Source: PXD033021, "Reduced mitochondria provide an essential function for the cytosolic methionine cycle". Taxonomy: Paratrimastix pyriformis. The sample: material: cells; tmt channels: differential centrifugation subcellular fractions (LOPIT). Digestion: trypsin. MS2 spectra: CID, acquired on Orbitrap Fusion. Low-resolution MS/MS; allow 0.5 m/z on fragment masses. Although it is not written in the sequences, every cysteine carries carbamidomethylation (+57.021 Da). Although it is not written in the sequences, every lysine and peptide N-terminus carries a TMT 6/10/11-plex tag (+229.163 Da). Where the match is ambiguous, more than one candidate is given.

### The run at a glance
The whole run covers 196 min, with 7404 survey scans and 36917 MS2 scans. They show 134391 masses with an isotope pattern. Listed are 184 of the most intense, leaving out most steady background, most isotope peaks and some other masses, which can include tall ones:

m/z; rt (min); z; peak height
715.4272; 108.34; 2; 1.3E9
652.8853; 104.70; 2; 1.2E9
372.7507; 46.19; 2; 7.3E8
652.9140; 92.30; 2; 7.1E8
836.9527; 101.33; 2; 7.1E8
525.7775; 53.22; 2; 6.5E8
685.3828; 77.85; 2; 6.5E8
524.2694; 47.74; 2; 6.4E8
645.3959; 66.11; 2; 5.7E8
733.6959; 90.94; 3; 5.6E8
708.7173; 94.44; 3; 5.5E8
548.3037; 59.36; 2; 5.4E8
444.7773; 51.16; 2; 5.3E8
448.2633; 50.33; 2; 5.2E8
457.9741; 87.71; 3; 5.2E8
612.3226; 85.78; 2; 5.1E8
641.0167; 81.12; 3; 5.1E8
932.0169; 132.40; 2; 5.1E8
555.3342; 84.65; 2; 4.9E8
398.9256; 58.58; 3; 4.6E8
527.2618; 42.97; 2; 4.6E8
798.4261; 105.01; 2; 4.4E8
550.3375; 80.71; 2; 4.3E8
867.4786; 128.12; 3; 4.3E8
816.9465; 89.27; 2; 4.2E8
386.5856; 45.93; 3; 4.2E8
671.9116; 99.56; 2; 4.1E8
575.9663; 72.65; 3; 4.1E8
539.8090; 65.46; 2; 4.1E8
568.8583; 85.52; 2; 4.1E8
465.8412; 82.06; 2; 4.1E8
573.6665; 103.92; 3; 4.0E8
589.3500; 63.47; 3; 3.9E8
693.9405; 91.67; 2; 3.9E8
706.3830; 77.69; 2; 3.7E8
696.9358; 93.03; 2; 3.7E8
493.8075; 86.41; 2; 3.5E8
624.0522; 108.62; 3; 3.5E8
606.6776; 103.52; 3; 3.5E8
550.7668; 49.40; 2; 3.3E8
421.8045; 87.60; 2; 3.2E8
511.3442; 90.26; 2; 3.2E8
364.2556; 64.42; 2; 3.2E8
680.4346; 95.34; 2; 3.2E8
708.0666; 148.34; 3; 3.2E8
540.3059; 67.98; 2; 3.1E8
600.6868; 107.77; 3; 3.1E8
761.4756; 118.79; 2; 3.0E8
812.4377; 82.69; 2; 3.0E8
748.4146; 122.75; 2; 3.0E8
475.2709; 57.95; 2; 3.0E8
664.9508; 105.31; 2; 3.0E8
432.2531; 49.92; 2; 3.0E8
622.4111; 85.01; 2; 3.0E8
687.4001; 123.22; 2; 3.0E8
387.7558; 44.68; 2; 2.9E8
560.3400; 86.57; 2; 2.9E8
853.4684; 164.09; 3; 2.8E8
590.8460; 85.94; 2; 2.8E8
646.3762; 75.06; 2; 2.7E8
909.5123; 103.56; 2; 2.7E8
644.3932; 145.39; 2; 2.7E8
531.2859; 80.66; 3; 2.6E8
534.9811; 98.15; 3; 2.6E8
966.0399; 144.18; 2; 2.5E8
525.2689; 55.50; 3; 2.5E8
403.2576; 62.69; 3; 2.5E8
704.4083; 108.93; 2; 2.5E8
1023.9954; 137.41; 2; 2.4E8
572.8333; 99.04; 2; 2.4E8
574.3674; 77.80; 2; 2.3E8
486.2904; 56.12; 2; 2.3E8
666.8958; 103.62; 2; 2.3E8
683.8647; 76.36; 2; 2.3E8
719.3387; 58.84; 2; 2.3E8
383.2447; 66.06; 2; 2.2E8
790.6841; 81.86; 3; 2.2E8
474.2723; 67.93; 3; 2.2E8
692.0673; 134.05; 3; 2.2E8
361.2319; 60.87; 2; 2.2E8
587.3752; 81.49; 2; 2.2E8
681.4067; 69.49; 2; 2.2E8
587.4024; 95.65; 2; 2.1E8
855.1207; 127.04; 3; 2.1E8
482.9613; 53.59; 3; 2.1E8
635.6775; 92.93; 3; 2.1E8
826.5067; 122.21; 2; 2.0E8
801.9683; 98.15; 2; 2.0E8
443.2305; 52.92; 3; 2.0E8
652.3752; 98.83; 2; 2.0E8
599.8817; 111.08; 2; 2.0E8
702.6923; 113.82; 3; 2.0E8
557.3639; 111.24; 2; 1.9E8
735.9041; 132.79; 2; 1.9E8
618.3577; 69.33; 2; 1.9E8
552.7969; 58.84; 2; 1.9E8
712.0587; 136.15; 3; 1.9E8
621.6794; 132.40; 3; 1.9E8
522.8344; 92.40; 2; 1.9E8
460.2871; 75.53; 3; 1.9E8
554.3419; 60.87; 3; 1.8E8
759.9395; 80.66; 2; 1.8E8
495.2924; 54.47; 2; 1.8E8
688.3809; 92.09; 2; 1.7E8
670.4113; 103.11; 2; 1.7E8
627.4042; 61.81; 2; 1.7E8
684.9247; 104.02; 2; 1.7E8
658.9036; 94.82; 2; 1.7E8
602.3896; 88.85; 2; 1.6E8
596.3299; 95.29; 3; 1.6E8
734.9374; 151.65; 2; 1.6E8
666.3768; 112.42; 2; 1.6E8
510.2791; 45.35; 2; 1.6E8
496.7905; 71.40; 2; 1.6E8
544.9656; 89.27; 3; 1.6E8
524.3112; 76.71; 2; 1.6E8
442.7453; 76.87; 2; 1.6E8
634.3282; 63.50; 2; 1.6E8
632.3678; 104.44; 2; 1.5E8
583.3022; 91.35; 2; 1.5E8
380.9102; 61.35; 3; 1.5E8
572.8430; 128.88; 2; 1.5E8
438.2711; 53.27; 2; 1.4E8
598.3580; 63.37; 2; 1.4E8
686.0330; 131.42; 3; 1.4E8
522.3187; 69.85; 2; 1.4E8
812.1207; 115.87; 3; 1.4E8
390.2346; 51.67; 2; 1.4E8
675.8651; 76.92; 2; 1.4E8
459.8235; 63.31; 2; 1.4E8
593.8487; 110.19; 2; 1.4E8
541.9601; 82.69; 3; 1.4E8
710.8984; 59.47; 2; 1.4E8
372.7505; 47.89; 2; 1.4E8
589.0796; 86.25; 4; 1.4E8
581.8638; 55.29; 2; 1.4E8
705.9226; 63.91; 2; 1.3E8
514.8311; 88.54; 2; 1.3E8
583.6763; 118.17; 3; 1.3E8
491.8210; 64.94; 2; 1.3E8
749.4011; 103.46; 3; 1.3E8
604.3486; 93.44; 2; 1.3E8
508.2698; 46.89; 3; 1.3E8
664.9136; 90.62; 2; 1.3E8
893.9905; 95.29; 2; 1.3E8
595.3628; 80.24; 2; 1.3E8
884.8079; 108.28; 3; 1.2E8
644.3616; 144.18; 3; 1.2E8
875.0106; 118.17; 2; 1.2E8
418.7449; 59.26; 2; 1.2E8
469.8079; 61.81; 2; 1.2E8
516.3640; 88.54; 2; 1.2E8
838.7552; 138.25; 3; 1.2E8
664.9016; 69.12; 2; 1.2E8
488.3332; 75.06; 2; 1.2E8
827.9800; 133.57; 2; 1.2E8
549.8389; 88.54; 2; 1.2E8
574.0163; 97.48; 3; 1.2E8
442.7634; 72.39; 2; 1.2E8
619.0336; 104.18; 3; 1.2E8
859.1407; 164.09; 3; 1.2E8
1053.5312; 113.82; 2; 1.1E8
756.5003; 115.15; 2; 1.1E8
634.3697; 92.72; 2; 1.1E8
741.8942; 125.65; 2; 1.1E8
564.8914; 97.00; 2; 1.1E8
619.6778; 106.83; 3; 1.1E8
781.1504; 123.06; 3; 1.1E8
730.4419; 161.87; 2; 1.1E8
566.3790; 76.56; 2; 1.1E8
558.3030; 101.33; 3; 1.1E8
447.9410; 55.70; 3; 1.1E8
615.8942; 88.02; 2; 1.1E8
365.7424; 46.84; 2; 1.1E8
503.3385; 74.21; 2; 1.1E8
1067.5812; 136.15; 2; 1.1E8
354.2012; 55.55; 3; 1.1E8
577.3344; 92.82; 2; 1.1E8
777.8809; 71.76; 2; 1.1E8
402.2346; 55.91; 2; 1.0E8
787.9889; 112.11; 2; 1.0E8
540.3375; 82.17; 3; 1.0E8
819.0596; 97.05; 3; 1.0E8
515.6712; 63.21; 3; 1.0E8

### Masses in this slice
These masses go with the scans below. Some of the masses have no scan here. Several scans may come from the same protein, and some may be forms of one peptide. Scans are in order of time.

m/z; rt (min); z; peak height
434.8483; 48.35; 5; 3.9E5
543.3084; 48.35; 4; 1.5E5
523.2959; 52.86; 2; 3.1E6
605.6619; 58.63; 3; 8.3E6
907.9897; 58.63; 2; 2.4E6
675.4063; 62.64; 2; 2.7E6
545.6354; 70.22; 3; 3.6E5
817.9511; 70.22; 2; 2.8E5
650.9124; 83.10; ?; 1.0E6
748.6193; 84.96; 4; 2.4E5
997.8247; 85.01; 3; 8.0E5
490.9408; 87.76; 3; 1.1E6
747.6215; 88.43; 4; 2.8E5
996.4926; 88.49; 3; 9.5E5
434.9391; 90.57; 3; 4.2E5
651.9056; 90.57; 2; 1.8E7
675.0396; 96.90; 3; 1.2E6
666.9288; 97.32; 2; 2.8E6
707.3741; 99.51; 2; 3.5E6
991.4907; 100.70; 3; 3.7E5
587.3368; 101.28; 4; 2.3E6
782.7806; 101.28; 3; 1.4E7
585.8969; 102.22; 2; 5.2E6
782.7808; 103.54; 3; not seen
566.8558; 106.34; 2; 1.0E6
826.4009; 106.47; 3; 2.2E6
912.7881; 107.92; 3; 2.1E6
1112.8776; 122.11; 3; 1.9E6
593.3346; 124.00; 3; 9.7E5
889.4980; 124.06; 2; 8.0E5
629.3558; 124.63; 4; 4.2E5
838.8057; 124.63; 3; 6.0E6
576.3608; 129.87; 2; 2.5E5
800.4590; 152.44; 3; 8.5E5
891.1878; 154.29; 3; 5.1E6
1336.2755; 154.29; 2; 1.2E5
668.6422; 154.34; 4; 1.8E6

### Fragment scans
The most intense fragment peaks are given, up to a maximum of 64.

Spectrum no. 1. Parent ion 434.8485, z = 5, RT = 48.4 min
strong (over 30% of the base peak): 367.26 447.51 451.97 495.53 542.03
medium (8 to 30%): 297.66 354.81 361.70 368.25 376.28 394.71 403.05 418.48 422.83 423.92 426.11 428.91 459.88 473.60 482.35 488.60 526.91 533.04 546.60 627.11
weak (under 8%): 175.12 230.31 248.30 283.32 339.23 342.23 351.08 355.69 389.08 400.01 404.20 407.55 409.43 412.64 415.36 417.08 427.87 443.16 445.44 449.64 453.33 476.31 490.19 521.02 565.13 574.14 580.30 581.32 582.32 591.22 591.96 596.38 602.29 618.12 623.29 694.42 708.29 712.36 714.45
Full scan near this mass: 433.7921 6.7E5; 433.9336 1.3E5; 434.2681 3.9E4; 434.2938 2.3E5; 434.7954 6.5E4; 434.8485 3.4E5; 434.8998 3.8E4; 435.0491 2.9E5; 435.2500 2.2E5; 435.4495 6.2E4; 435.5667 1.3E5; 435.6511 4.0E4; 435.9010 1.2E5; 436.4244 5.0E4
Annotation:
- 367.26: b_1
- 542.03: y_8++
- 495.53: b_7++
- 361.70: y_8+++
- 488.60: y_12+++
- 627.11: y_10++
- 459.88: b_6++
- 533.04: y_8-H2O++
- 354.81: b_4++
- 418.48: y_10+++
- 526.91: y_13+++
- 376.28: y_1
- 473.60: y_7++
- 546.60: b_13+++
- 368.25: b_1 iso1
- 708.29: b_4
- 339.23: a_1
Candidates, best first:
1. HPEDPIAVHRPTGTGK, very high
From: Hexosyltransferase (PAPYR_10040, A0ABQ8U6T3)

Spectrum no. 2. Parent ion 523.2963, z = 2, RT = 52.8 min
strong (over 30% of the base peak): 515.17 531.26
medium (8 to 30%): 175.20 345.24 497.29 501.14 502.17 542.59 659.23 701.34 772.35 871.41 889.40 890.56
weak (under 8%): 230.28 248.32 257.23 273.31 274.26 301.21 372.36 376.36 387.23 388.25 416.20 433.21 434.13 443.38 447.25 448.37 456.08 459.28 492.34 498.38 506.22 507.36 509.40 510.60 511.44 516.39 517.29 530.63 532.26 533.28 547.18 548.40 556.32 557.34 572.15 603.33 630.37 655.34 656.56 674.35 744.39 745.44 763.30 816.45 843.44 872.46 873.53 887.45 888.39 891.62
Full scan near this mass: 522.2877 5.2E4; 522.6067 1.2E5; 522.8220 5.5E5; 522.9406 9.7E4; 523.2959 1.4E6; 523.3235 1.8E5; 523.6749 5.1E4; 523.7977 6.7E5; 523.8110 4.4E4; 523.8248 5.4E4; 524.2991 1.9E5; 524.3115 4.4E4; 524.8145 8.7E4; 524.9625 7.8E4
Annotation:
- 515.17: y_4
- 531.26: b_3
- 772.35: b_5
- 871.41: b_6
- 659.23: b_4
- 701.34: y_6
- 345.24: b_1
- 175.20: y_1
- 497.29: y_4-H2O
- 416.20: b_2
- 532.26: b_3 iso1
- 744.39: a_5
- 387.23: y_3
- 630.37: y_5
- 843.44: a_6
- 872.46: b_6 iso1
Candidates, best first:
1. DADQIVR, very high
From: Probable imidazolonepropionase (PAPYR_72, A0ABQ8UUS8)

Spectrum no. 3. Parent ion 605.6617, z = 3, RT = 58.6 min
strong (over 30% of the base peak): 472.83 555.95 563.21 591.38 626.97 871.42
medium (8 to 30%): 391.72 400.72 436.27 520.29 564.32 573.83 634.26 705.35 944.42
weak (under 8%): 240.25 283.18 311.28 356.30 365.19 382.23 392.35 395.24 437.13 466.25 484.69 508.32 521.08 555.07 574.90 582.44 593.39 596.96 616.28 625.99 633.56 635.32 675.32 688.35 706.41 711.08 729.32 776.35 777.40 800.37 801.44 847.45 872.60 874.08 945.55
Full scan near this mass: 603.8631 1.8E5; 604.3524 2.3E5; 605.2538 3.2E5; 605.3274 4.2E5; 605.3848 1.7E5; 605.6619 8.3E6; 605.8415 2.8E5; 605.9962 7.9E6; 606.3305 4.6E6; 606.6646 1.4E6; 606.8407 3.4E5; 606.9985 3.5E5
Annotation:
- 591.38: b_11++
- 563.21: y_6
- 626.97: b_12++
- 555.95: b_10++
- 472.83: y_11++
- 871.42: b_7
- 634.26: y_7
- 520.29: b_9++
- 436.27: b_7++
- 705.35: y_8
- 564.32: y_6 iso1
- 944.42: y_11
- 400.72: b_6++
- 872.60: b_7 iso1
- 776.35: y_9
- 484.69: b_8++
- 800.37: b_6
- 508.32: y_12++
- 945.55: y_11 iso1
- 395.24: y_4
- 711.08: b_14++
- 635.32: y_7 iso1
- 706.41: y_8 iso1
- 777.40: y_9 iso1
- 801.44: b_6 iso1
Candidates, best first:
1. QAQATAAPAAAAPAPAAH, very high
From: Pyruvate:ferredoxin oxidoreductase (PAPYR_5359, A0ABQ8UHW7)

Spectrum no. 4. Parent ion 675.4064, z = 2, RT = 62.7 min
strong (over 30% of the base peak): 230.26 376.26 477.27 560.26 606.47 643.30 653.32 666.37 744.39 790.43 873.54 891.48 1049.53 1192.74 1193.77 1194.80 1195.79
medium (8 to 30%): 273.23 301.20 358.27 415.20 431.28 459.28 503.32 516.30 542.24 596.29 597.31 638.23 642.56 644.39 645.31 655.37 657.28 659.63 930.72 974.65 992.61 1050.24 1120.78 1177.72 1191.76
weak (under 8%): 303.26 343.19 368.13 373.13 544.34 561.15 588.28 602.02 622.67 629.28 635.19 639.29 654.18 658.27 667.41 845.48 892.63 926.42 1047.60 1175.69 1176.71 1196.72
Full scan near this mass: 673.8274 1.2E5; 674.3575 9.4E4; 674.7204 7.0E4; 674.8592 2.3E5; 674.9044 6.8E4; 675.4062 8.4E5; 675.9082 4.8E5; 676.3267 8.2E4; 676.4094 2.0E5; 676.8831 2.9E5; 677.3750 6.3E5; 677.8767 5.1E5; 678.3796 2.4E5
Annotation:
- 666.37: precursor-H2O++
- 477.27: y_2
- 873.54: b_7
- 560.26: b_4
- 1049.53: y_8
- 606.47: y_3
- 891.48: y_6
- 790.43: y_5
- 376.26: y_1
- 744.39: b_6
- 459.28: b_3
- 992.61: y_7
- 974.65: b_8
- 655.37: b_5-H2O
- 301.20: b_1
- 542.24: b_4-H2O
- 431.28: a_3
- 358.27: b_2 or y_1-H2O
- 273.23: a_1
- 516.30: y_8-H2O++
- 588.28: y_3-H2O
- 845.48: a_7
- 561.15: b_4 iso1
- 892.63: y_6 iso1
Candidates, best first:
1. AGTTLAETK, very high
From: Probable imidazolonepropionase (PAPYR_72, A0ABQ8UUS8)

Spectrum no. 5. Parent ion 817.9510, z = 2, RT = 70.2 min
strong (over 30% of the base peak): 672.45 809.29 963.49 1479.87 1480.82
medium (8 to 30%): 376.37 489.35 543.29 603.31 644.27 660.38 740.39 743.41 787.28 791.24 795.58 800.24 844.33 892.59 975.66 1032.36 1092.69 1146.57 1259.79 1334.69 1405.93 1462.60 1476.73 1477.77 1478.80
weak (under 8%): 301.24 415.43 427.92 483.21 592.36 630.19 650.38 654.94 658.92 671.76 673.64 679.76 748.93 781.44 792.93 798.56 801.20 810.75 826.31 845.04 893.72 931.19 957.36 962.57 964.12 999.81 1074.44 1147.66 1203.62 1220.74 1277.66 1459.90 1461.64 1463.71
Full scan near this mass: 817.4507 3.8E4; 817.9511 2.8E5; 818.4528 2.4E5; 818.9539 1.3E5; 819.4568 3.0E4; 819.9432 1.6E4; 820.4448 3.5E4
Annotation:
- 809.29: precursor-H2O++
- 963.49: y_7
- 672.45: b_4
- 660.38: y_4
- 376.37: y_1
- 743.41: b_5
- 791.24: y_5
- 892.59: y_6
- 1146.57: b_9
- 1259.79: b_10
- 489.35: y_2
- 1334.69: y_10
- 844.33: b_6
- 543.29: b_3
- 975.66: b_7
- 644.27: a_4
- 1032.36: b_8
- 1092.69: y_8
- 603.31: y_3
- 957.36: b_7-H2O
- 415.43: b_2
- 893.72: y_6 iso1
- 1220.74: y_9
- 673.64: b_4 iso1
- 1147.66: b_9 iso1
- 301.24: b_1
- 1203.62: y_9-NH3
- 1074.44: y_8-H2O
- 826.31: b_6-H2O
Candidates, best first:
1. ANQEATMGNLK, very high
From: CCR4-NOT transcription complex subunit 10 (PAPYR_8443, A0ABQ8UF71)

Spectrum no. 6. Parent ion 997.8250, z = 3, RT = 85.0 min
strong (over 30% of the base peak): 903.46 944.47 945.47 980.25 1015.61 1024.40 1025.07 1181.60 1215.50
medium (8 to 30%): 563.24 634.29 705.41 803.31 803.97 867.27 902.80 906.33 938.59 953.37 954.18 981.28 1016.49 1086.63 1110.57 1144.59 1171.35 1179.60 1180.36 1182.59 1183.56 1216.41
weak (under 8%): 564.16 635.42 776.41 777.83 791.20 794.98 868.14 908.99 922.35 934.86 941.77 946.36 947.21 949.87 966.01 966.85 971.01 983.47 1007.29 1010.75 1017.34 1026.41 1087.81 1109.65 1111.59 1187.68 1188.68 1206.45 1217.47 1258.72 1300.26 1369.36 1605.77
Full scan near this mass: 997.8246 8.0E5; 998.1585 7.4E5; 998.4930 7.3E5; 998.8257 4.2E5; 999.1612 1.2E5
Against scan 3, the neutral mass is about 1176.49 Da heavier. Recurring here: that scan's y_6, y_7, y_8, y_9 and y_11. Shifted by that mass, divided by the ion's charge: scan 3's b_7++ to 1024.40 (b_17++ here), b_11++ to 1179.60 (b_21++ here), b_12++ to 1215.50 (b_22++ here).
Annotation:
- 944.47: y_11
- 980.25: b_16-H2O++
- 1015.61: y_12
- 945.47: y_11 iso1
- 1215.50: b_22++
- 1024.40: b_17++
- 1181.60: b_8
- 1016.49: y_12 iso1
- 563.24: y_6
- 1179.60: b_21++
- 902.80: b_14++
- 1182.59: b_8 iso1
- 634.29: y_7
- 906.33: y_20++
- 705.41: y_8
- 1086.63: y_13
- 953.37: b_15++ or a_6
- 1110.57: b_7
- 1187.68: y_14
- 791.20: b_5
- 1087.81: y_13 iso1
- 941.77: y_21++
- 564.16: y_6 iso1
- 1111.59: b_7 iso1
- 635.42: y_7 iso1
- 1258.72: y_15
- 776.41: y_9
- 1188.68: y_14 iso1
- 1605.77: b_12
Candidates, best first:
1. QM(ox)ATNW(kyn)EAPQQAQATAAPAAAAPAPAAH, high
From: Pyruvate:ferredoxin oxidoreductase (PAPYR_5359, A0ABQ8UHW7)

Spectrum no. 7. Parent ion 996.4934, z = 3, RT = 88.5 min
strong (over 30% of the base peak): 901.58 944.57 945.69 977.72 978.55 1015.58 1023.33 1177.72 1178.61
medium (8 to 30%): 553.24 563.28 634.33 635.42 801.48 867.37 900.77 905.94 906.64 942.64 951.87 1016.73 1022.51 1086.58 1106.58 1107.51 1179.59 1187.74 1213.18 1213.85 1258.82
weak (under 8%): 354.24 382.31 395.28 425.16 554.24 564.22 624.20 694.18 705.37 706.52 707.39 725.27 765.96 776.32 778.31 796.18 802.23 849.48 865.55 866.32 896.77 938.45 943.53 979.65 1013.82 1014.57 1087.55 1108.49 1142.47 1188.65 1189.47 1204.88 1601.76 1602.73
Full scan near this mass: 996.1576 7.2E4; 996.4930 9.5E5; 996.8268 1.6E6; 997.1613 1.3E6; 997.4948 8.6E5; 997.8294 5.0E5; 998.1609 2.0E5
Against scan 6, this peptide measures about 3.99 Da lighter. The peaks in common include that scan's y_8, y_9, y_11, y_12, y_13, y_14, y_15 and y_20++. Shifted by that mass, divided by the ion's charge: scan 6's b_12 to 1601.76, b_14++ to 900.77, b_17++ to 1022.51, b_22++ to 1213.18.
Annotation:
- 944.57: y_11
- 1177.72: b_21++ or b_8
- 945.69: y_11 iso1
- 1015.58: y_12
- 977.72: b_6
- 1022.51: b_17++
- 900.77: b_14++
- 563.28: y_6
- 801.48: b_12++
- 1106.58: b_7 or b_19++
- 634.33: y_7
- 1016.73: y_12 iso1
- 951.87: b_15++
- 942.64: b_15-H2O++
- 1187.74: y_14
- 905.94: y_20++
- 1213.18: b_22++
- 1086.58: y_13
- 1258.82: y_15
- 635.42: y_7 iso1
- 395.28: y_4
- 705.37: y_8
- 1087.55: y_13 iso1
- 564.22: y_6 iso1
- 1188.65: y_14 iso1
- 1601.76: b_12
- 776.32: y_9
- 706.52: y_8 iso1
- 694.18: y_16++
Candidates, best first:
1. QM(ox)ATNWEAPQQAQATAAPAAAAPAPAAH, very high
From: Pyruvate:ferredoxin oxidoreductase (PAPYR_5359, A0ABQ8UHW7)

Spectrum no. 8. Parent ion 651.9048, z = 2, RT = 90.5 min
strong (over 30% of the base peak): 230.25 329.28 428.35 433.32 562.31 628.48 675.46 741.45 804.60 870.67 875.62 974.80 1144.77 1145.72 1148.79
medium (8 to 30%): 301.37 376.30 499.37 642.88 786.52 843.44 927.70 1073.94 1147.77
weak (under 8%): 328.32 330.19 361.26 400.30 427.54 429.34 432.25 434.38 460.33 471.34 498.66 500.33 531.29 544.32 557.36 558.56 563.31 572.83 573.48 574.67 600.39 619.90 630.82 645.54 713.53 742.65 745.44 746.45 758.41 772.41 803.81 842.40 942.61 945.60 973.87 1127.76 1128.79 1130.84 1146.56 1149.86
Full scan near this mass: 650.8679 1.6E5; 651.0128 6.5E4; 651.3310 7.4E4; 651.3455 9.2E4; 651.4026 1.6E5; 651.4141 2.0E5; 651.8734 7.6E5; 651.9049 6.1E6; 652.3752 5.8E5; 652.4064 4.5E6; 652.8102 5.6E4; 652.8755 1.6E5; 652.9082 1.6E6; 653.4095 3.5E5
Annotation:
- 974.80: y_7
- 875.62: y_6
- 433.32: y_2
- 628.48: b_4
- 870.67: b_6
- 329.28: b_1
- 675.46: y_4
- 428.35: b_2
- 562.31: y_3
- 804.60: y_5
- 741.45: b_5
- 499.37: b_3
- 301.37: a_1
- 642.88: precursor-H2O++
- 376.30: y_1
- 786.52: y_5-H2O
- 927.70: b_7
- 400.30: a_2
- 600.39: a_4
- 544.32: y_3-H2O
- 434.38: y_2 iso1
- 713.53: a_5
- 563.31: y_3 iso1
- 429.34: b_2 iso1
- 471.34: a_3
- 500.33: b_3 iso1
Candidates, best first:
1. VVAELEGK, very high
From: Hexosyltransferase (PAPYR_10040, A0ABQ8U6T3)

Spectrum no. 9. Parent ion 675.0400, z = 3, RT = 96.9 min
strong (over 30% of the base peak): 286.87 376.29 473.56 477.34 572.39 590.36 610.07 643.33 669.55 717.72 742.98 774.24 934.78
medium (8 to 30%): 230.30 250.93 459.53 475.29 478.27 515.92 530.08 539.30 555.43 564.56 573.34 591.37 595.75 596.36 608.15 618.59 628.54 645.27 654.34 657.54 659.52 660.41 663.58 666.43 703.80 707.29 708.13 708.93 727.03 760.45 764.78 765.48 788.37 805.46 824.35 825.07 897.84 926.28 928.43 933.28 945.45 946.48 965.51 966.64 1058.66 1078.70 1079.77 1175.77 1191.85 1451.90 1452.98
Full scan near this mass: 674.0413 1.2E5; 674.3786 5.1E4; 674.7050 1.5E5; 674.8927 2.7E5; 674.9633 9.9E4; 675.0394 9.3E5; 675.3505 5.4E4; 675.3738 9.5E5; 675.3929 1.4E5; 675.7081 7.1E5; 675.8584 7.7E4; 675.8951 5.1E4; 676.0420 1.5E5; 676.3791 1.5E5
Annotation:
- 717.72: b_10++
- 477.34: y_2
- 473.56: b_6++
- 610.07: b_8++
- 286.87: b_3++
- 774.24: b_11++
- 572.39: b_3
- 590.36: y_3
- 376.29: y_1
- 530.08: b_7++
- 660.41: y_4-NH3
- 478.27: y_2 iso1
- 659.52: y_4-H2O
- 805.46: y_5
- 965.51: y_6
- 591.37: y_3 iso1
- 1078.70: y_7
- 573.34: b_3 iso1
- 1058.66: b_7
- 824.35: b_12++
- 555.43: b_3-NH3
- 1451.90: y_10
- 945.45: b_6
- 966.64: y_6 iso1
- 1079.77: y_7 iso1
Candidates, best first:
1. ARDPFELCQSLTK, very high
From: CCR4-NOT transcription complex subunit 10 (PAPYR_8443, A0ABQ8UF71)

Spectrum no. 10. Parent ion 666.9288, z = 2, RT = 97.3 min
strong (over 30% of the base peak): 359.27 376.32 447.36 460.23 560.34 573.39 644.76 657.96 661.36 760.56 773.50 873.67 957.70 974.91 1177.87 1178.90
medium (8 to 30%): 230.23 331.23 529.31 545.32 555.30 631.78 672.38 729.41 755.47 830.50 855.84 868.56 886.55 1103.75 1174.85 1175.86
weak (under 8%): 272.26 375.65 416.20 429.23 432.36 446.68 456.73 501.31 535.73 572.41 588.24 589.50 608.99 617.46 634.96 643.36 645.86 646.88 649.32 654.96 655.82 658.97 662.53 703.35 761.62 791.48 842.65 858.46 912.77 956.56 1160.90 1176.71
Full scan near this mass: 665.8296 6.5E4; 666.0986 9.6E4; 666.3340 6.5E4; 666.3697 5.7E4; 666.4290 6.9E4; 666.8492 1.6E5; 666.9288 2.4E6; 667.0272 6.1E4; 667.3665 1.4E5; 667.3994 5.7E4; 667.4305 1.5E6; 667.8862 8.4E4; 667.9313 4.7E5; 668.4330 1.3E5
Annotation:
- 573.39: b_3
- 661.36: y_4
- 760.56: y_5
- 447.36: y_2
- 657.96: precursor-H2O++
- 376.32: y_1
- 359.27: b_1
- 773.50: b_5
- 460.23: b_2
- 560.34: y_3
- 957.70: b_7
- 873.67: y_6
- 886.55: b_6
- 672.38: b_4
- 868.56: b_6-H2O
- 545.32: a_3
- 331.23: a_1
- 555.30: b_3-H2O
- 755.47: b_5-H2O
- 432.36: a_2
- 662.53: y_4 iso1
- 761.62: y_5 iso1
Candidates, best first:
1. ETLVTLAK, very high
From: Ribosome assembly factor mrt4 (PAPYR_3132, A0ABQ8UUV4)

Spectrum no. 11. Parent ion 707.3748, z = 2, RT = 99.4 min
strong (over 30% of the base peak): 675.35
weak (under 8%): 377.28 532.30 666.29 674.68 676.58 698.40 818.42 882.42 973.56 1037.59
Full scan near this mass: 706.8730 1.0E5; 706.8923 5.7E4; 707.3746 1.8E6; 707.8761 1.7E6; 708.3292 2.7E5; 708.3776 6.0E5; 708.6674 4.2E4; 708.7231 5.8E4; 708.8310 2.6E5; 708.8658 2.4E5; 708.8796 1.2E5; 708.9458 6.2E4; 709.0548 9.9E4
Annotation:
- 532.30: y_4
- 882.42: b_6
- 698.40: precursor-H2O++
- 377.28: b_1
Candidates, best first:
1. FAGTM(ox)EPLFR, low
From: Ribosome assembly factor mrt4 (PAPYR_3132, A0ABQ8UUV4), if the peptide is right

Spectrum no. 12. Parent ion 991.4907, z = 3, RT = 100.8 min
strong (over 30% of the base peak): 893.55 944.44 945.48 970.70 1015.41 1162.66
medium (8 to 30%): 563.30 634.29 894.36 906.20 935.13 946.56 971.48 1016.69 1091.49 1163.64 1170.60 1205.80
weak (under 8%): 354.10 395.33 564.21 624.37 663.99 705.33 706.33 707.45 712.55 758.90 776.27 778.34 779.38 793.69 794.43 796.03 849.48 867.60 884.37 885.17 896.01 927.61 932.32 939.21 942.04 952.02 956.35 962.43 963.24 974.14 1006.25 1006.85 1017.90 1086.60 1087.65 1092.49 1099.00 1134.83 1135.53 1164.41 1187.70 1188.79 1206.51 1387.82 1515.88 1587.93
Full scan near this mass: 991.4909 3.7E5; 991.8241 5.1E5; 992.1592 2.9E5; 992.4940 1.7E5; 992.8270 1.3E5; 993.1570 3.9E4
Against scan 7, this peptide measures about 15.01 Da lighter. The peaks in common include scan 7's y_4, y_6, y_7, y_8, y_11, y_13, y_14 and y_20++. Shifted by that mass, divided by the ion's charge: that scan's b_6 to 962.43, b_14++ to 893.55, b_22++ to 1205.80.
Annotation:
- 944.44: y_11
- 1015.41: y_12 or b_17++
- 1162.66: b_8
- 970.70: b_16-H2O++
- 945.48: y_11 iso1
- 893.55: b_14++
- 1163.64: b_8 iso1
- 634.29: y_7
- 563.30: y_6
- 1091.49: b_7
- 906.20: y_20++
- 935.13: b_15-H2O++
- 1205.80: b_22++
- 1187.70: y_14
- 1086.60: y_13
- 1206.51: y_25++
- 705.33: y_8
- 1092.49: b_7 iso1
- 1087.65: y_13 iso1
- 395.33: y_4
- 1188.79: y_14 iso1
- 564.21: y_6 iso1
- 884.37: b_14-H2O++
- 962.43: b_6
- 706.33: y_8 iso1
Candidates, best first:
1. Q(deam)MATNWEAPQQAQATAAPAAAAPAPAAH, low
2. QMATN(deam)WEAPQQAQATAAPAAAAPAPAAH, very low
The fragments leave the site open.
From: Pyruvate:ferredoxin oxidoreductase (PAPYR_5359, A0ABQ8UHW7)

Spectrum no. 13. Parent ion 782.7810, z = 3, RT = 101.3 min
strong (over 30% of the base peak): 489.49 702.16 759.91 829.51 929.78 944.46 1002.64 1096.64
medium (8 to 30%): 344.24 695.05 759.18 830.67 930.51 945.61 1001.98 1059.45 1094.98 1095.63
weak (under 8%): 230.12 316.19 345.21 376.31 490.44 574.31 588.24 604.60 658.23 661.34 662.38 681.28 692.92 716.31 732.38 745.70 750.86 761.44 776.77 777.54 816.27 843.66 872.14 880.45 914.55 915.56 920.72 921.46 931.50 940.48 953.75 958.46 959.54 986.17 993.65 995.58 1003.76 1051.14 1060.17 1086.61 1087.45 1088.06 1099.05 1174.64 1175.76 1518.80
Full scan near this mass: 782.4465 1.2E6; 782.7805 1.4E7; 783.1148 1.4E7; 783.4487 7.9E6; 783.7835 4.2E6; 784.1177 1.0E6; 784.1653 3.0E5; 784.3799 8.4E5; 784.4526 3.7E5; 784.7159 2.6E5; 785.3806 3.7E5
Annotation:
- 702.16: y_9++
- 929.78: b_13++
- 489.49: y_2
- 829.51: y_6 or b_5
- 944.46: b_6
- 945.61: b_6 iso1
- 759.18: y_10++ or b_9++
- 344.24: b_1
- 695.05: b_8++
- 1001.98: y_14++
- 490.44: y_2 iso1
- 661.34: y_4
- 376.31: y_1
- 316.19: a_1
- 716.31: b_4
- 986.17: b_14++
- 843.66: b_11++
- 692.92: y_9-H2O++
- 958.46: y_7
- 953.75: y_13++
- 588.24: b_3
- 872.14: b_12++
- 732.38: y_5
- 662.38: y_4 iso1
Candidates, best first:
1. NPFQLDSKEPAGDLK, very high
From: Pyruvate:ferredoxin oxidoreductase (PAPYR_5359, A0ABQ8UHW7)

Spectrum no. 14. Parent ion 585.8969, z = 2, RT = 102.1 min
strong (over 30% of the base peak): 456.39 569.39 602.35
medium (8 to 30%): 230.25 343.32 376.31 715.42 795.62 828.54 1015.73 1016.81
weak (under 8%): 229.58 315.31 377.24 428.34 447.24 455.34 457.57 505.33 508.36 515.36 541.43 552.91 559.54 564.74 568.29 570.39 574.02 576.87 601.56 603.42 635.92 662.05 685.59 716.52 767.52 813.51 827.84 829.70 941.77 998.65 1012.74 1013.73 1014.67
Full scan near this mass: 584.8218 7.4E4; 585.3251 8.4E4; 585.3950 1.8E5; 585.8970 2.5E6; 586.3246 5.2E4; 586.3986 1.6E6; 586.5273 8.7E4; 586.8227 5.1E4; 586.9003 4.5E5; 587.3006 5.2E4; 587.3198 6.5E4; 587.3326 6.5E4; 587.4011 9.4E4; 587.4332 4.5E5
Annotation: no assignments
Candidates, best first: no confident match

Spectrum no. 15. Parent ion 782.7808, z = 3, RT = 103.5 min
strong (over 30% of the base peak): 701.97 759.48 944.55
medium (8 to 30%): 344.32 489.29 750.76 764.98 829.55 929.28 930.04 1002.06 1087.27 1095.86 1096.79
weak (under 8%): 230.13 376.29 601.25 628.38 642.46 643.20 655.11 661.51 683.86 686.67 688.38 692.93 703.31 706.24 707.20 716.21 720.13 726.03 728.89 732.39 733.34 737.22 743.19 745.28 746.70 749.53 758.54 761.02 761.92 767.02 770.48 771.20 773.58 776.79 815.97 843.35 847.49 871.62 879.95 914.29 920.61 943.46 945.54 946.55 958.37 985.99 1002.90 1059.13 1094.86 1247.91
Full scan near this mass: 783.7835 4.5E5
The same precursor as scan 13, but 2 min later. Shared peaks include scan 13's b_1, b_6, y_1, y_2, y_4, y_5, y_9++ and y_14++.
Annotation:
- 701.97: y_9++
- 944.55: b_6
- 759.48: y_10++ or b_9++
- 829.55: y_6 or b_5
- 489.29: y_2
- 1002.06: y_14++
- 929.28: b_13++
- 750.76: b_9-H2O++ or y_10-H2O++
- 344.32: b_1
- 945.54: b_6 iso1
- 661.51: y_4
- 732.39: y_5
- 376.29: y_1
- 815.97: y_11++
Candidates, best first:
1. NPFQLDSKEPAGDLK, very high
From: Pyruvate:ferredoxin oxidoreductase (PAPYR_5359, A0ABQ8UHW7)

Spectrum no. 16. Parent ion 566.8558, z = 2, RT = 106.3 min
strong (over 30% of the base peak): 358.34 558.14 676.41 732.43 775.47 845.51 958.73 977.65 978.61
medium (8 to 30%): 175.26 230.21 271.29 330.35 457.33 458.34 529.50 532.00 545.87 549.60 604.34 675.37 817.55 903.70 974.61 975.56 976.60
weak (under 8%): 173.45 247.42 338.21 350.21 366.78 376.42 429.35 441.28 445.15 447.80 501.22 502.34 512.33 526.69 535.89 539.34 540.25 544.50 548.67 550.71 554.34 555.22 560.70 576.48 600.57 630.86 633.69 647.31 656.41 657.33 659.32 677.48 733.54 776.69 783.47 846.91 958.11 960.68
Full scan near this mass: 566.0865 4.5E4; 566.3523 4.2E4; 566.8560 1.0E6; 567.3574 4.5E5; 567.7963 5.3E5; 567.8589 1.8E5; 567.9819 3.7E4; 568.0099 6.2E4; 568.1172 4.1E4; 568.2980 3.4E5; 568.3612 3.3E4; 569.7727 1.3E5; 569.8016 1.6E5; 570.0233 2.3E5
Annotation:
- 845.51: b_6
- 558.14: precursor-H2O++
- 775.47: y_7
- 732.43: b_5
- 676.41: y_6
- 958.73: b_7
- 358.34: b_1
- 457.33: b_2
- 175.26: y_1
- 675.37: b_4
- 604.34: b_3
- 529.50: y_5
- 817.55: a_6
- 458.34: y_4
- 429.35: a_2
- 677.48: y_6 iso1
- 576.48: a_3
- 512.33: y_5-NH3
- 659.32: y_6-NH3
- 441.28: y_4-NH3
- 733.54: b_5 iso1
- 657.33: b_4-H2O
Candidates, best first:
1. QVFAGLLR, very high
From: CCR4-NOT transcription complex subunit 10 (PAPYR_8443, A0ABQ8UF71)

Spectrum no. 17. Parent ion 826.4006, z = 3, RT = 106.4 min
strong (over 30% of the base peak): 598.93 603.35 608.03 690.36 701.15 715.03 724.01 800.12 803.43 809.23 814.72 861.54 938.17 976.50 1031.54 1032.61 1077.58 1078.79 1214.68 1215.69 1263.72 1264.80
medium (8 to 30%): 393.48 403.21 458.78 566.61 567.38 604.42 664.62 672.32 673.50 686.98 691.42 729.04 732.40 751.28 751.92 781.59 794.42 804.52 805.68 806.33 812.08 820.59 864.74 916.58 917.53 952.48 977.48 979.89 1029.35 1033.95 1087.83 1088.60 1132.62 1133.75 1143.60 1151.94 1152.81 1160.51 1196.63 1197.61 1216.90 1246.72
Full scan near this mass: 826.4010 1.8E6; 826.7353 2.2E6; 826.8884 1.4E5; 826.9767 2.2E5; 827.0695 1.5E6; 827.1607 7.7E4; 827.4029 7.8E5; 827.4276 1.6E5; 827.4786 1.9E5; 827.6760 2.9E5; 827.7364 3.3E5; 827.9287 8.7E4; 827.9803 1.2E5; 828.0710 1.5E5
Annotation:
- 1077.58: y_9
- 701.15: b_11++
- 608.03: y_10++
- 1031.54: b_8
- 724.01: y_12++
- 1214.68: y_10
- 1032.61: b_8 iso1
- 809.23: b_13++
- 1263.72: b_10
- 1215.69: y_10 iso1
- 976.50: y_8
- 803.43: b_6
- 938.17: y_16++ or b_15++
- 603.35: y_5 or b_4
- 861.54: y_7
- 690.36: b_5
- 1132.62: b_9
- 977.48: y_8 iso1
- 672.32: b_5-H2O
- 916.58: b_7
- 1133.75: b_9 iso1
- 1087.83: b_18++
- 1196.63: y_10-H2O
- 804.52: b_6 iso1
- 732.40: y_6
- 751.28: b_12++
- 820.59: precursor-H2O+++
- 1197.61: y_10-H2O iso1
- 403.21: y_3
- 781.59: y_13++
- 917.53: b_7 iso1
- 1151.94: b_19++
- 691.42: b_5 iso1
Candidates, best first:
1. GQGMSILDTMHTDEETVVER, very high
From: Uncharacterized protein (PAPYR_4804, A0ABQ8UJ80)

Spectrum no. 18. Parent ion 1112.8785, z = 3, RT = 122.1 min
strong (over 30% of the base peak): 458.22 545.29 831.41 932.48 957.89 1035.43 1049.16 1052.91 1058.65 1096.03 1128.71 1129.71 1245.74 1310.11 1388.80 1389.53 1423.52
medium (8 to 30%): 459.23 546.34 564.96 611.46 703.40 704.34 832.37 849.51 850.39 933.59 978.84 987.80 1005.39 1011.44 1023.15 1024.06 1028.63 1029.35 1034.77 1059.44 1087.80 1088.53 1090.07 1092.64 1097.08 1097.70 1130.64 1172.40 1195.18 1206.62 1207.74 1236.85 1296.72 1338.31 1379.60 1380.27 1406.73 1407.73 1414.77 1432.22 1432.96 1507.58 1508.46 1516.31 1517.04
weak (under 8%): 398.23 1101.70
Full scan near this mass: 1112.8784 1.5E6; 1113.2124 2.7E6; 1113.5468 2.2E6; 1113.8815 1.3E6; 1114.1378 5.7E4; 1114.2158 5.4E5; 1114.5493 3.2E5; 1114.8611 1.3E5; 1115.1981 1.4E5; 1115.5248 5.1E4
Annotation: no assignments
Candidates, best first: no confident match

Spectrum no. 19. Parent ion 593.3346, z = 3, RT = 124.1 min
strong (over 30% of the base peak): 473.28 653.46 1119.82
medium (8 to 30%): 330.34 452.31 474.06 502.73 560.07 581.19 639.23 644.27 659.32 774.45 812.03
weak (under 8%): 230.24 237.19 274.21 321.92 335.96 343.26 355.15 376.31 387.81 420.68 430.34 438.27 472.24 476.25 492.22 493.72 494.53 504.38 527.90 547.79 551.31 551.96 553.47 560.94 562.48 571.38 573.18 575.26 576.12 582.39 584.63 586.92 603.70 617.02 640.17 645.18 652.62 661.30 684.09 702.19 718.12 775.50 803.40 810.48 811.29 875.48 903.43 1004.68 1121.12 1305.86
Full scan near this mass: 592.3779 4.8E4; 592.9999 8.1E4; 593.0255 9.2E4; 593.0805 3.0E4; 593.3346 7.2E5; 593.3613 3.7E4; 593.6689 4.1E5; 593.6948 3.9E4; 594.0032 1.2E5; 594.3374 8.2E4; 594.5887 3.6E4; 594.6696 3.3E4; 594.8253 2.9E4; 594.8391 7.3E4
Annotation:
- 473.28: y_2
- 653.46: b_9++
- 1119.82: b_8
- 659.32: y_3
- 452.31: b_6++
- 330.34: y_3++
- 774.45: y_4 or b_5
- 644.27: b_4-NH3 or b_9-H2O++
- 502.73: y_6++ or b_7++
- 376.31: y_1
- 661.30: b_4
- 237.19: y_2++
- 903.43: b_6
- 476.25: b_2
- 438.27: y_5++
- 875.48: y_5
Candidates, best first:
1. FVGQLETDWPK, very high
From: Queuosine 5'-phosphate N-glycosylase/hydrolase (PAPYR_9233, A0ABQ8U8V3)

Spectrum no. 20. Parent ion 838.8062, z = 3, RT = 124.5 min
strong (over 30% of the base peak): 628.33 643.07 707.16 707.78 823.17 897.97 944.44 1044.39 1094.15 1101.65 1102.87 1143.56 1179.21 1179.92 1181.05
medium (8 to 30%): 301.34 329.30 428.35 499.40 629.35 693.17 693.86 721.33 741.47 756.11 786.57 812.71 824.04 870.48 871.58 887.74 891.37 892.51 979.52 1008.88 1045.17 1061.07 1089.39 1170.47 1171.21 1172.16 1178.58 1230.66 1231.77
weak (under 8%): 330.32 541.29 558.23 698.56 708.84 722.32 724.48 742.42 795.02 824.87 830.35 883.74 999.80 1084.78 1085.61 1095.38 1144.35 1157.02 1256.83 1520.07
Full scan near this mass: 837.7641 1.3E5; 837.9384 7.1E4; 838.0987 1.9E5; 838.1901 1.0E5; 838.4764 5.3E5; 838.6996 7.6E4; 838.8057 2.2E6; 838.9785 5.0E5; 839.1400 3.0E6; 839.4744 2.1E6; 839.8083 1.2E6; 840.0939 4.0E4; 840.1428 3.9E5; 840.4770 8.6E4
Relative to scan 8, this peptide measures about 1211.60 Da heavier. Recurring here: scan 8's b_1, b_2, b_3, b_4, b_5 and b_6.
Annotation:
- 823.17: y_12++
- 707.78: b_9++
- 944.44: y_14++
- 1101.65: y_9
- 1044.39: y_16++
- 897.97: b_13++
- 643.07: b_8++
- 628.33: b_4
- 979.52: b_14++
- 812.71: b_11++
- 870.48: b_6
- 329.30: b_1
- 1061.07: b_15++
- 741.47: b_5
- 629.35: b_4 iso1
- 1008.88: y_15++
- 428.35: b_2
- 871.58: b_6 iso1
- 1089.39: b_16++
- 721.33: y_5
- 891.37: y_7
- 887.74: y_13++
- 1230.66: y_10
- 499.40: b_3
- 1231.77: y_10 iso1
- 301.34: a_1
- 756.11: b_10++
- 1084.78: y_17-H2O++
- 722.32: y_5 iso1
- 558.23: y_4
- 742.42: b_5 iso1
- 724.48: b_5-NH3
- 698.56: b_9-H2O++
- 541.29: y_4-NH3
- 1256.83: a_8
Candidates, best first:
1. VVAELEGKEPLGIYYGYR, very high
From: Hexosyltransferase (PAPYR_10040, A0ABQ8U6T3)

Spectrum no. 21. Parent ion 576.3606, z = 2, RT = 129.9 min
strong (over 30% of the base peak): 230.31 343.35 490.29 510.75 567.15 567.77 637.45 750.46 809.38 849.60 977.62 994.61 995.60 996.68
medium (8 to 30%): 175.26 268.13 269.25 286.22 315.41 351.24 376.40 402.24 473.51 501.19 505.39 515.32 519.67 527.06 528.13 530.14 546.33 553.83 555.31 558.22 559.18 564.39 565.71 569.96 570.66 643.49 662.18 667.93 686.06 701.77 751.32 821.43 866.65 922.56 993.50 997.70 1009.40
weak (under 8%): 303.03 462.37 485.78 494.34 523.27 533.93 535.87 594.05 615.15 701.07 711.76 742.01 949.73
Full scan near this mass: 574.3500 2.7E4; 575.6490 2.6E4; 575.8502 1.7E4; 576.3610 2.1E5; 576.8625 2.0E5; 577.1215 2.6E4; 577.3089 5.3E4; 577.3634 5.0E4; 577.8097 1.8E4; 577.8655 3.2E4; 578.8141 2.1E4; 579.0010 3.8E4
Annotation:
- 750.46: b_4
- 809.38: y_6
- 849.60: b_5
- 343.35: b_1
- 567.77: precursor-H2O++
- 637.45: b_3
- 977.62: b_6
- 490.29: b_2
- 315.41: a_1
- 286.22: y_2-NH3
- 175.26: y_1
- 515.32: y_4
- 402.24: y_3
- 751.32: b_4 iso1
- 949.73: a_6
- 462.37: a_2
Candidates, best first:
1. LFFLVQR, very high
From: Uncharacterized protein (PAPYR_4382, A0ABQ8UQL2)

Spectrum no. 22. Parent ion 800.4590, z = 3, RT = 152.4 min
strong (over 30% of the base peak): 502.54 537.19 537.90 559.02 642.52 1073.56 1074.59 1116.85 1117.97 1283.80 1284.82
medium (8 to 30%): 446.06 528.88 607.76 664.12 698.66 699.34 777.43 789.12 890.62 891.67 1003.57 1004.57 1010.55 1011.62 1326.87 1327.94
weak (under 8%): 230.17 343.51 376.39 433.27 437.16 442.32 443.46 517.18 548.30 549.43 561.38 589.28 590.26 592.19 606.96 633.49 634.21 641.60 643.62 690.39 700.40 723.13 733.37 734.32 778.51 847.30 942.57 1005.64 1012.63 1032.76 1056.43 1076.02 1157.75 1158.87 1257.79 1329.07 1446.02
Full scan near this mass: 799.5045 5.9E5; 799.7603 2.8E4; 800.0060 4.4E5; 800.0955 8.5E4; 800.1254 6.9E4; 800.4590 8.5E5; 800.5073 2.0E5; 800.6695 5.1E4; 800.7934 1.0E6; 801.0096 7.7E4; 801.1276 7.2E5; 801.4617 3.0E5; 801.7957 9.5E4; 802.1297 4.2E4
Annotation:
- 642.52: y_10++
- 537.19: y_8++
- 559.02: b_8++
- 502.54: b_7++
- 1073.56: y_8
- 1116.85: b_8
- 1074.59: y_8 iso1
- 1283.80: y_10
- 1117.97: b_8 iso1
- 1003.57: b_7
- 1326.87: b_10
- 890.62: b_6
- 446.06: b_6++
- 607.76: b_9++
- 664.12: b_10++
- 1004.57: b_7 iso1
- 699.34: y_11++
- 777.43: b_5
- 891.67: b_6 iso1
- 733.37: y_5
- 433.27: y_2
- 778.51: b_5 iso1
- 633.49: y_10-H2O++
- 847.30: y_6
- 548.30: y_3
- 376.39: y_1
- 734.32: y_5 iso1
Candidates, best first:
1. VYGDILLLPIPENGQN(deam)GK, high
From: Hexosyltransferase (PAPYR_10040, A0ABQ8U6T3)

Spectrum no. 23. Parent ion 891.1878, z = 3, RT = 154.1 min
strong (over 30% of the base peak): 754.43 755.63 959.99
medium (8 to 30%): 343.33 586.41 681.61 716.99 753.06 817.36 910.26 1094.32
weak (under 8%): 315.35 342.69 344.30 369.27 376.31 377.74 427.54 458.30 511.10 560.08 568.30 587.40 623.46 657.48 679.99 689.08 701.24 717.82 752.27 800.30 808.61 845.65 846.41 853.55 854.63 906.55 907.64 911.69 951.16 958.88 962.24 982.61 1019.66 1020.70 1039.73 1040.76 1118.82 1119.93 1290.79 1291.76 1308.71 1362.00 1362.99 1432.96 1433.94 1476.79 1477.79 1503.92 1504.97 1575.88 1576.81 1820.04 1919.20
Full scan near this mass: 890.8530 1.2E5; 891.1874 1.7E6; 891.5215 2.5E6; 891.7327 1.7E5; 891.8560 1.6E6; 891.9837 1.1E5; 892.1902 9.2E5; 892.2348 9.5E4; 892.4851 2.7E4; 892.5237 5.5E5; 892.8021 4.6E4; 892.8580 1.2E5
Annotation:
- 754.43: y_5
- 959.99: b_17++
- 910.26: b_16++
- 343.33: b_1
- 817.36: b_14++
- 586.41: y_3
- 681.61: b_11++
- 716.99: b_12++
- 853.55: y_6
- 1118.82: b_9
- 845.65: b_15++
- 1119.93: b_9 iso1
- 1039.73: y_8
- 1432.96: b_12
- 1019.66: b_8
- 906.55: b_7
- 854.63: y_6 iso1
- 376.31: y_1
- 427.54: y_6++
- 587.40: y_3 iso1
- 1040.76: y_8 iso1
- 377.74: y_5++
- 1362.00: b_11
- 1020.70: b_8 iso1
- 315.35: a_1
- 1433.94: b_12 iso1
- 1503.92: b_13
- 1362.99: b_11 iso1
- 907.64: b_7 iso1
- 657.48: y_4
Candidates, best first:
1. LPAGPLQIVNEAAEGEVPAPIK, very high
From: Ribosome assembly factor mrt4 (PAPYR_3132, A0ABQ8UUV4)

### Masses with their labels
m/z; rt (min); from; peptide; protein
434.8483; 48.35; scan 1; HPEDPIAVHRPTGTGK; Hexosyltransferase (A0ABQ8U6T3)
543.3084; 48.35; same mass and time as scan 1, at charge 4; HPEDPIAVHRPTGTGK; Hexosyltransferase (A0ABQ8U6T3)
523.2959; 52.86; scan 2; DADQIVR; Probable imidazolonepropionase (A0ABQ8UUS8)
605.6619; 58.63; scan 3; QAQATAAPAAAAPAPAAH; Pyruvate:ferredoxin oxidoreductase (A0ABQ8UHW7)
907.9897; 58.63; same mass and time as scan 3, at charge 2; QAQATAAPAAAAPAPAAH; Pyruvate:ferredoxin oxidoreductase (A0ABQ8UHW7)
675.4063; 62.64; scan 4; AGTTLAETK; Probable imidazolonepropionase (A0ABQ8UUS8)
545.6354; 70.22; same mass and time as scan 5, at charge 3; ANQEATMGNLK; CCR4-NOT transcription complex subunit 10 (A0ABQ8UF71)
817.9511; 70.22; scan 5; ANQEATMGNLK; CCR4-NOT transcription complex subunit 10 (A0ABQ8UF71)
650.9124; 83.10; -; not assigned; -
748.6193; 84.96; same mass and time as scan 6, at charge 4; QM(ox)ATNW(kyn)EAPQQAQATAAPAAAAPAPAAH; Pyruvate:ferredoxin oxidoreductase (A0ABQ8UHW7)
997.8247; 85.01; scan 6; QM(ox)ATNW(kyn)EAPQQAQATAAPAAAAPAPAAH; Pyruvate:ferredoxin oxidoreductase (A0ABQ8UHW7)
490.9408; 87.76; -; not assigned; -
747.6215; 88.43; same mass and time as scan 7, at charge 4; QM(ox)ATNWEAPQQAQATAAPAAAAPAPAAH; Pyruvate:ferredoxin oxidoreductase (A0ABQ8UHW7)
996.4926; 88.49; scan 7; QM(ox)ATNWEAPQQAQATAAPAAAAPAPAAH; Pyruvate:ferredoxin oxidoreductase (A0ABQ8UHW7)
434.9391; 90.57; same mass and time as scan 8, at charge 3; VVAELEGK; Hexosyltransferase (A0ABQ8U6T3)
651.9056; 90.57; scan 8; VVAELEGK; Hexosyltransferase (A0ABQ8U6T3)
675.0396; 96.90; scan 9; ARDPFELCQSLTK; CCR4-NOT transcription complex subunit 10 (A0ABQ8UF71)
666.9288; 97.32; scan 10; ETLVTLAK; Ribosome assembly factor mrt4 (A0ABQ8UUV4)
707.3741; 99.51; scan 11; FAGTM(ox)EPLFR (uncertain); Ribosome assembly factor mrt4 (A0ABQ8UUV4), if the peptide is right
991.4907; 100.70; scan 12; Q(deam)MATNWEAPQQAQATAAPAAAAPAPAAH (site uncertain); Pyruvate:ferredoxin oxidoreductase (A0ABQ8UHW7)
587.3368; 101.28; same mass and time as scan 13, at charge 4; NPFQLDSKEPAGDLK; Pyruvate:ferredoxin oxidoreductase (A0ABQ8UHW7)
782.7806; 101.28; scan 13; NPFQLDSKEPAGDLK; Pyruvate:ferredoxin oxidoreductase (A0ABQ8UHW7)
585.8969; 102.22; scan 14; not assigned; -
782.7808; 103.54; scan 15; NPFQLDSKEPAGDLK; Pyruvate:ferredoxin oxidoreductase (A0ABQ8UHW7)
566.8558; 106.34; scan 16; QVFAGLLR; CCR4-NOT transcription complex subunit 10 (A0ABQ8UF71)
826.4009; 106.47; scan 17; GQGMSILDTMHTDEETVVER; Uncharacterized protein (A0ABQ8UJ80)
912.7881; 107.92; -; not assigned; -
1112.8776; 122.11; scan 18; not assigned; -
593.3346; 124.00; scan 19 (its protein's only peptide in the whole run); FVGQLETDWPK; Queuosine 5'-phosphate N-glycosylase/hydrolase (A0ABQ8U8V3) (rests on one peptide)
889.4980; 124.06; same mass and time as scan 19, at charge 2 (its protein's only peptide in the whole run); FVGQLETDWPK; Queuosine 5'-phosphate N-glycosylase/hydrolase (A0ABQ8U8V3) (rests on one peptide)
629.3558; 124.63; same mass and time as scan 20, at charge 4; VVAELEGKEPLGIYYGYR; Hexosyltransferase (A0ABQ8U6T3)
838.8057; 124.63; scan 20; VVAELEGKEPLGIYYGYR; Hexosyltransferase (A0ABQ8U6T3)
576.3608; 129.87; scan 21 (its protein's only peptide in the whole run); LFFLVQR; Uncharacterized protein (A0ABQ8UQL2) (rests on one peptide)
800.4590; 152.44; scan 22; VYGDILLLPIPENGQN(deam)GK; Hexosyltransferase (A0ABQ8U6T3)
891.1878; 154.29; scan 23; LPAGPLQIVNEAAEGEVPAPIK; Ribosome assembly factor mrt4 (A0ABQ8UUV4)
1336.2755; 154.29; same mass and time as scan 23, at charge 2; LPAGPLQIVNEAAEGEVPAPIK; Ribosome assembly factor mrt4 (A0ABQ8UUV4)
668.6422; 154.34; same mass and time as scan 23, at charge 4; LPAGPLQIVNEAAEGEVPAPIK; Ribosome assembly factor mrt4 (A0ABQ8UUV4)

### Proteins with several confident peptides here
- Scans 1, 8, 20 and 22: 4 peptides of Hexosyltransferase (PAPYR_10040, A0ABQ8U6T3). These scans cover residues 160-177, 210-227 and 329-344 of its 344 residues.
- Scans 2 and 4: 2 peptides of Probable imidazolonepropionase (PAPYR_72, A0ABQ8UUS8). These scans cover residues 9-15 and 149-157 of its 426 residues.
- Scans 3, 6, 7, 12, 13 and 15: 3 peptides of Pyruvate:ferredoxin oxidoreductase (PAPYR_5359, A0ABQ8UHW7). These scans cover residues 1119-1133 and 1173-1200 of its 1200 residues.
- Scans 5, 9 and 16: 3 peptides of CCR4-NOT transcription complex subunit 10 (PAPYR_8443, A0ABQ8UF71). These scans cover residues 329-341, 491-501 and 578-585 of its 923 residues.
- Scans 10 and 23: 2 peptides of Ribosome assembly factor mrt4 (PAPYR_3132, A0ABQ8UUV4). These scans cover residues 7-14 and 136-157 of its 251 residues. Scan 11 may belong here too.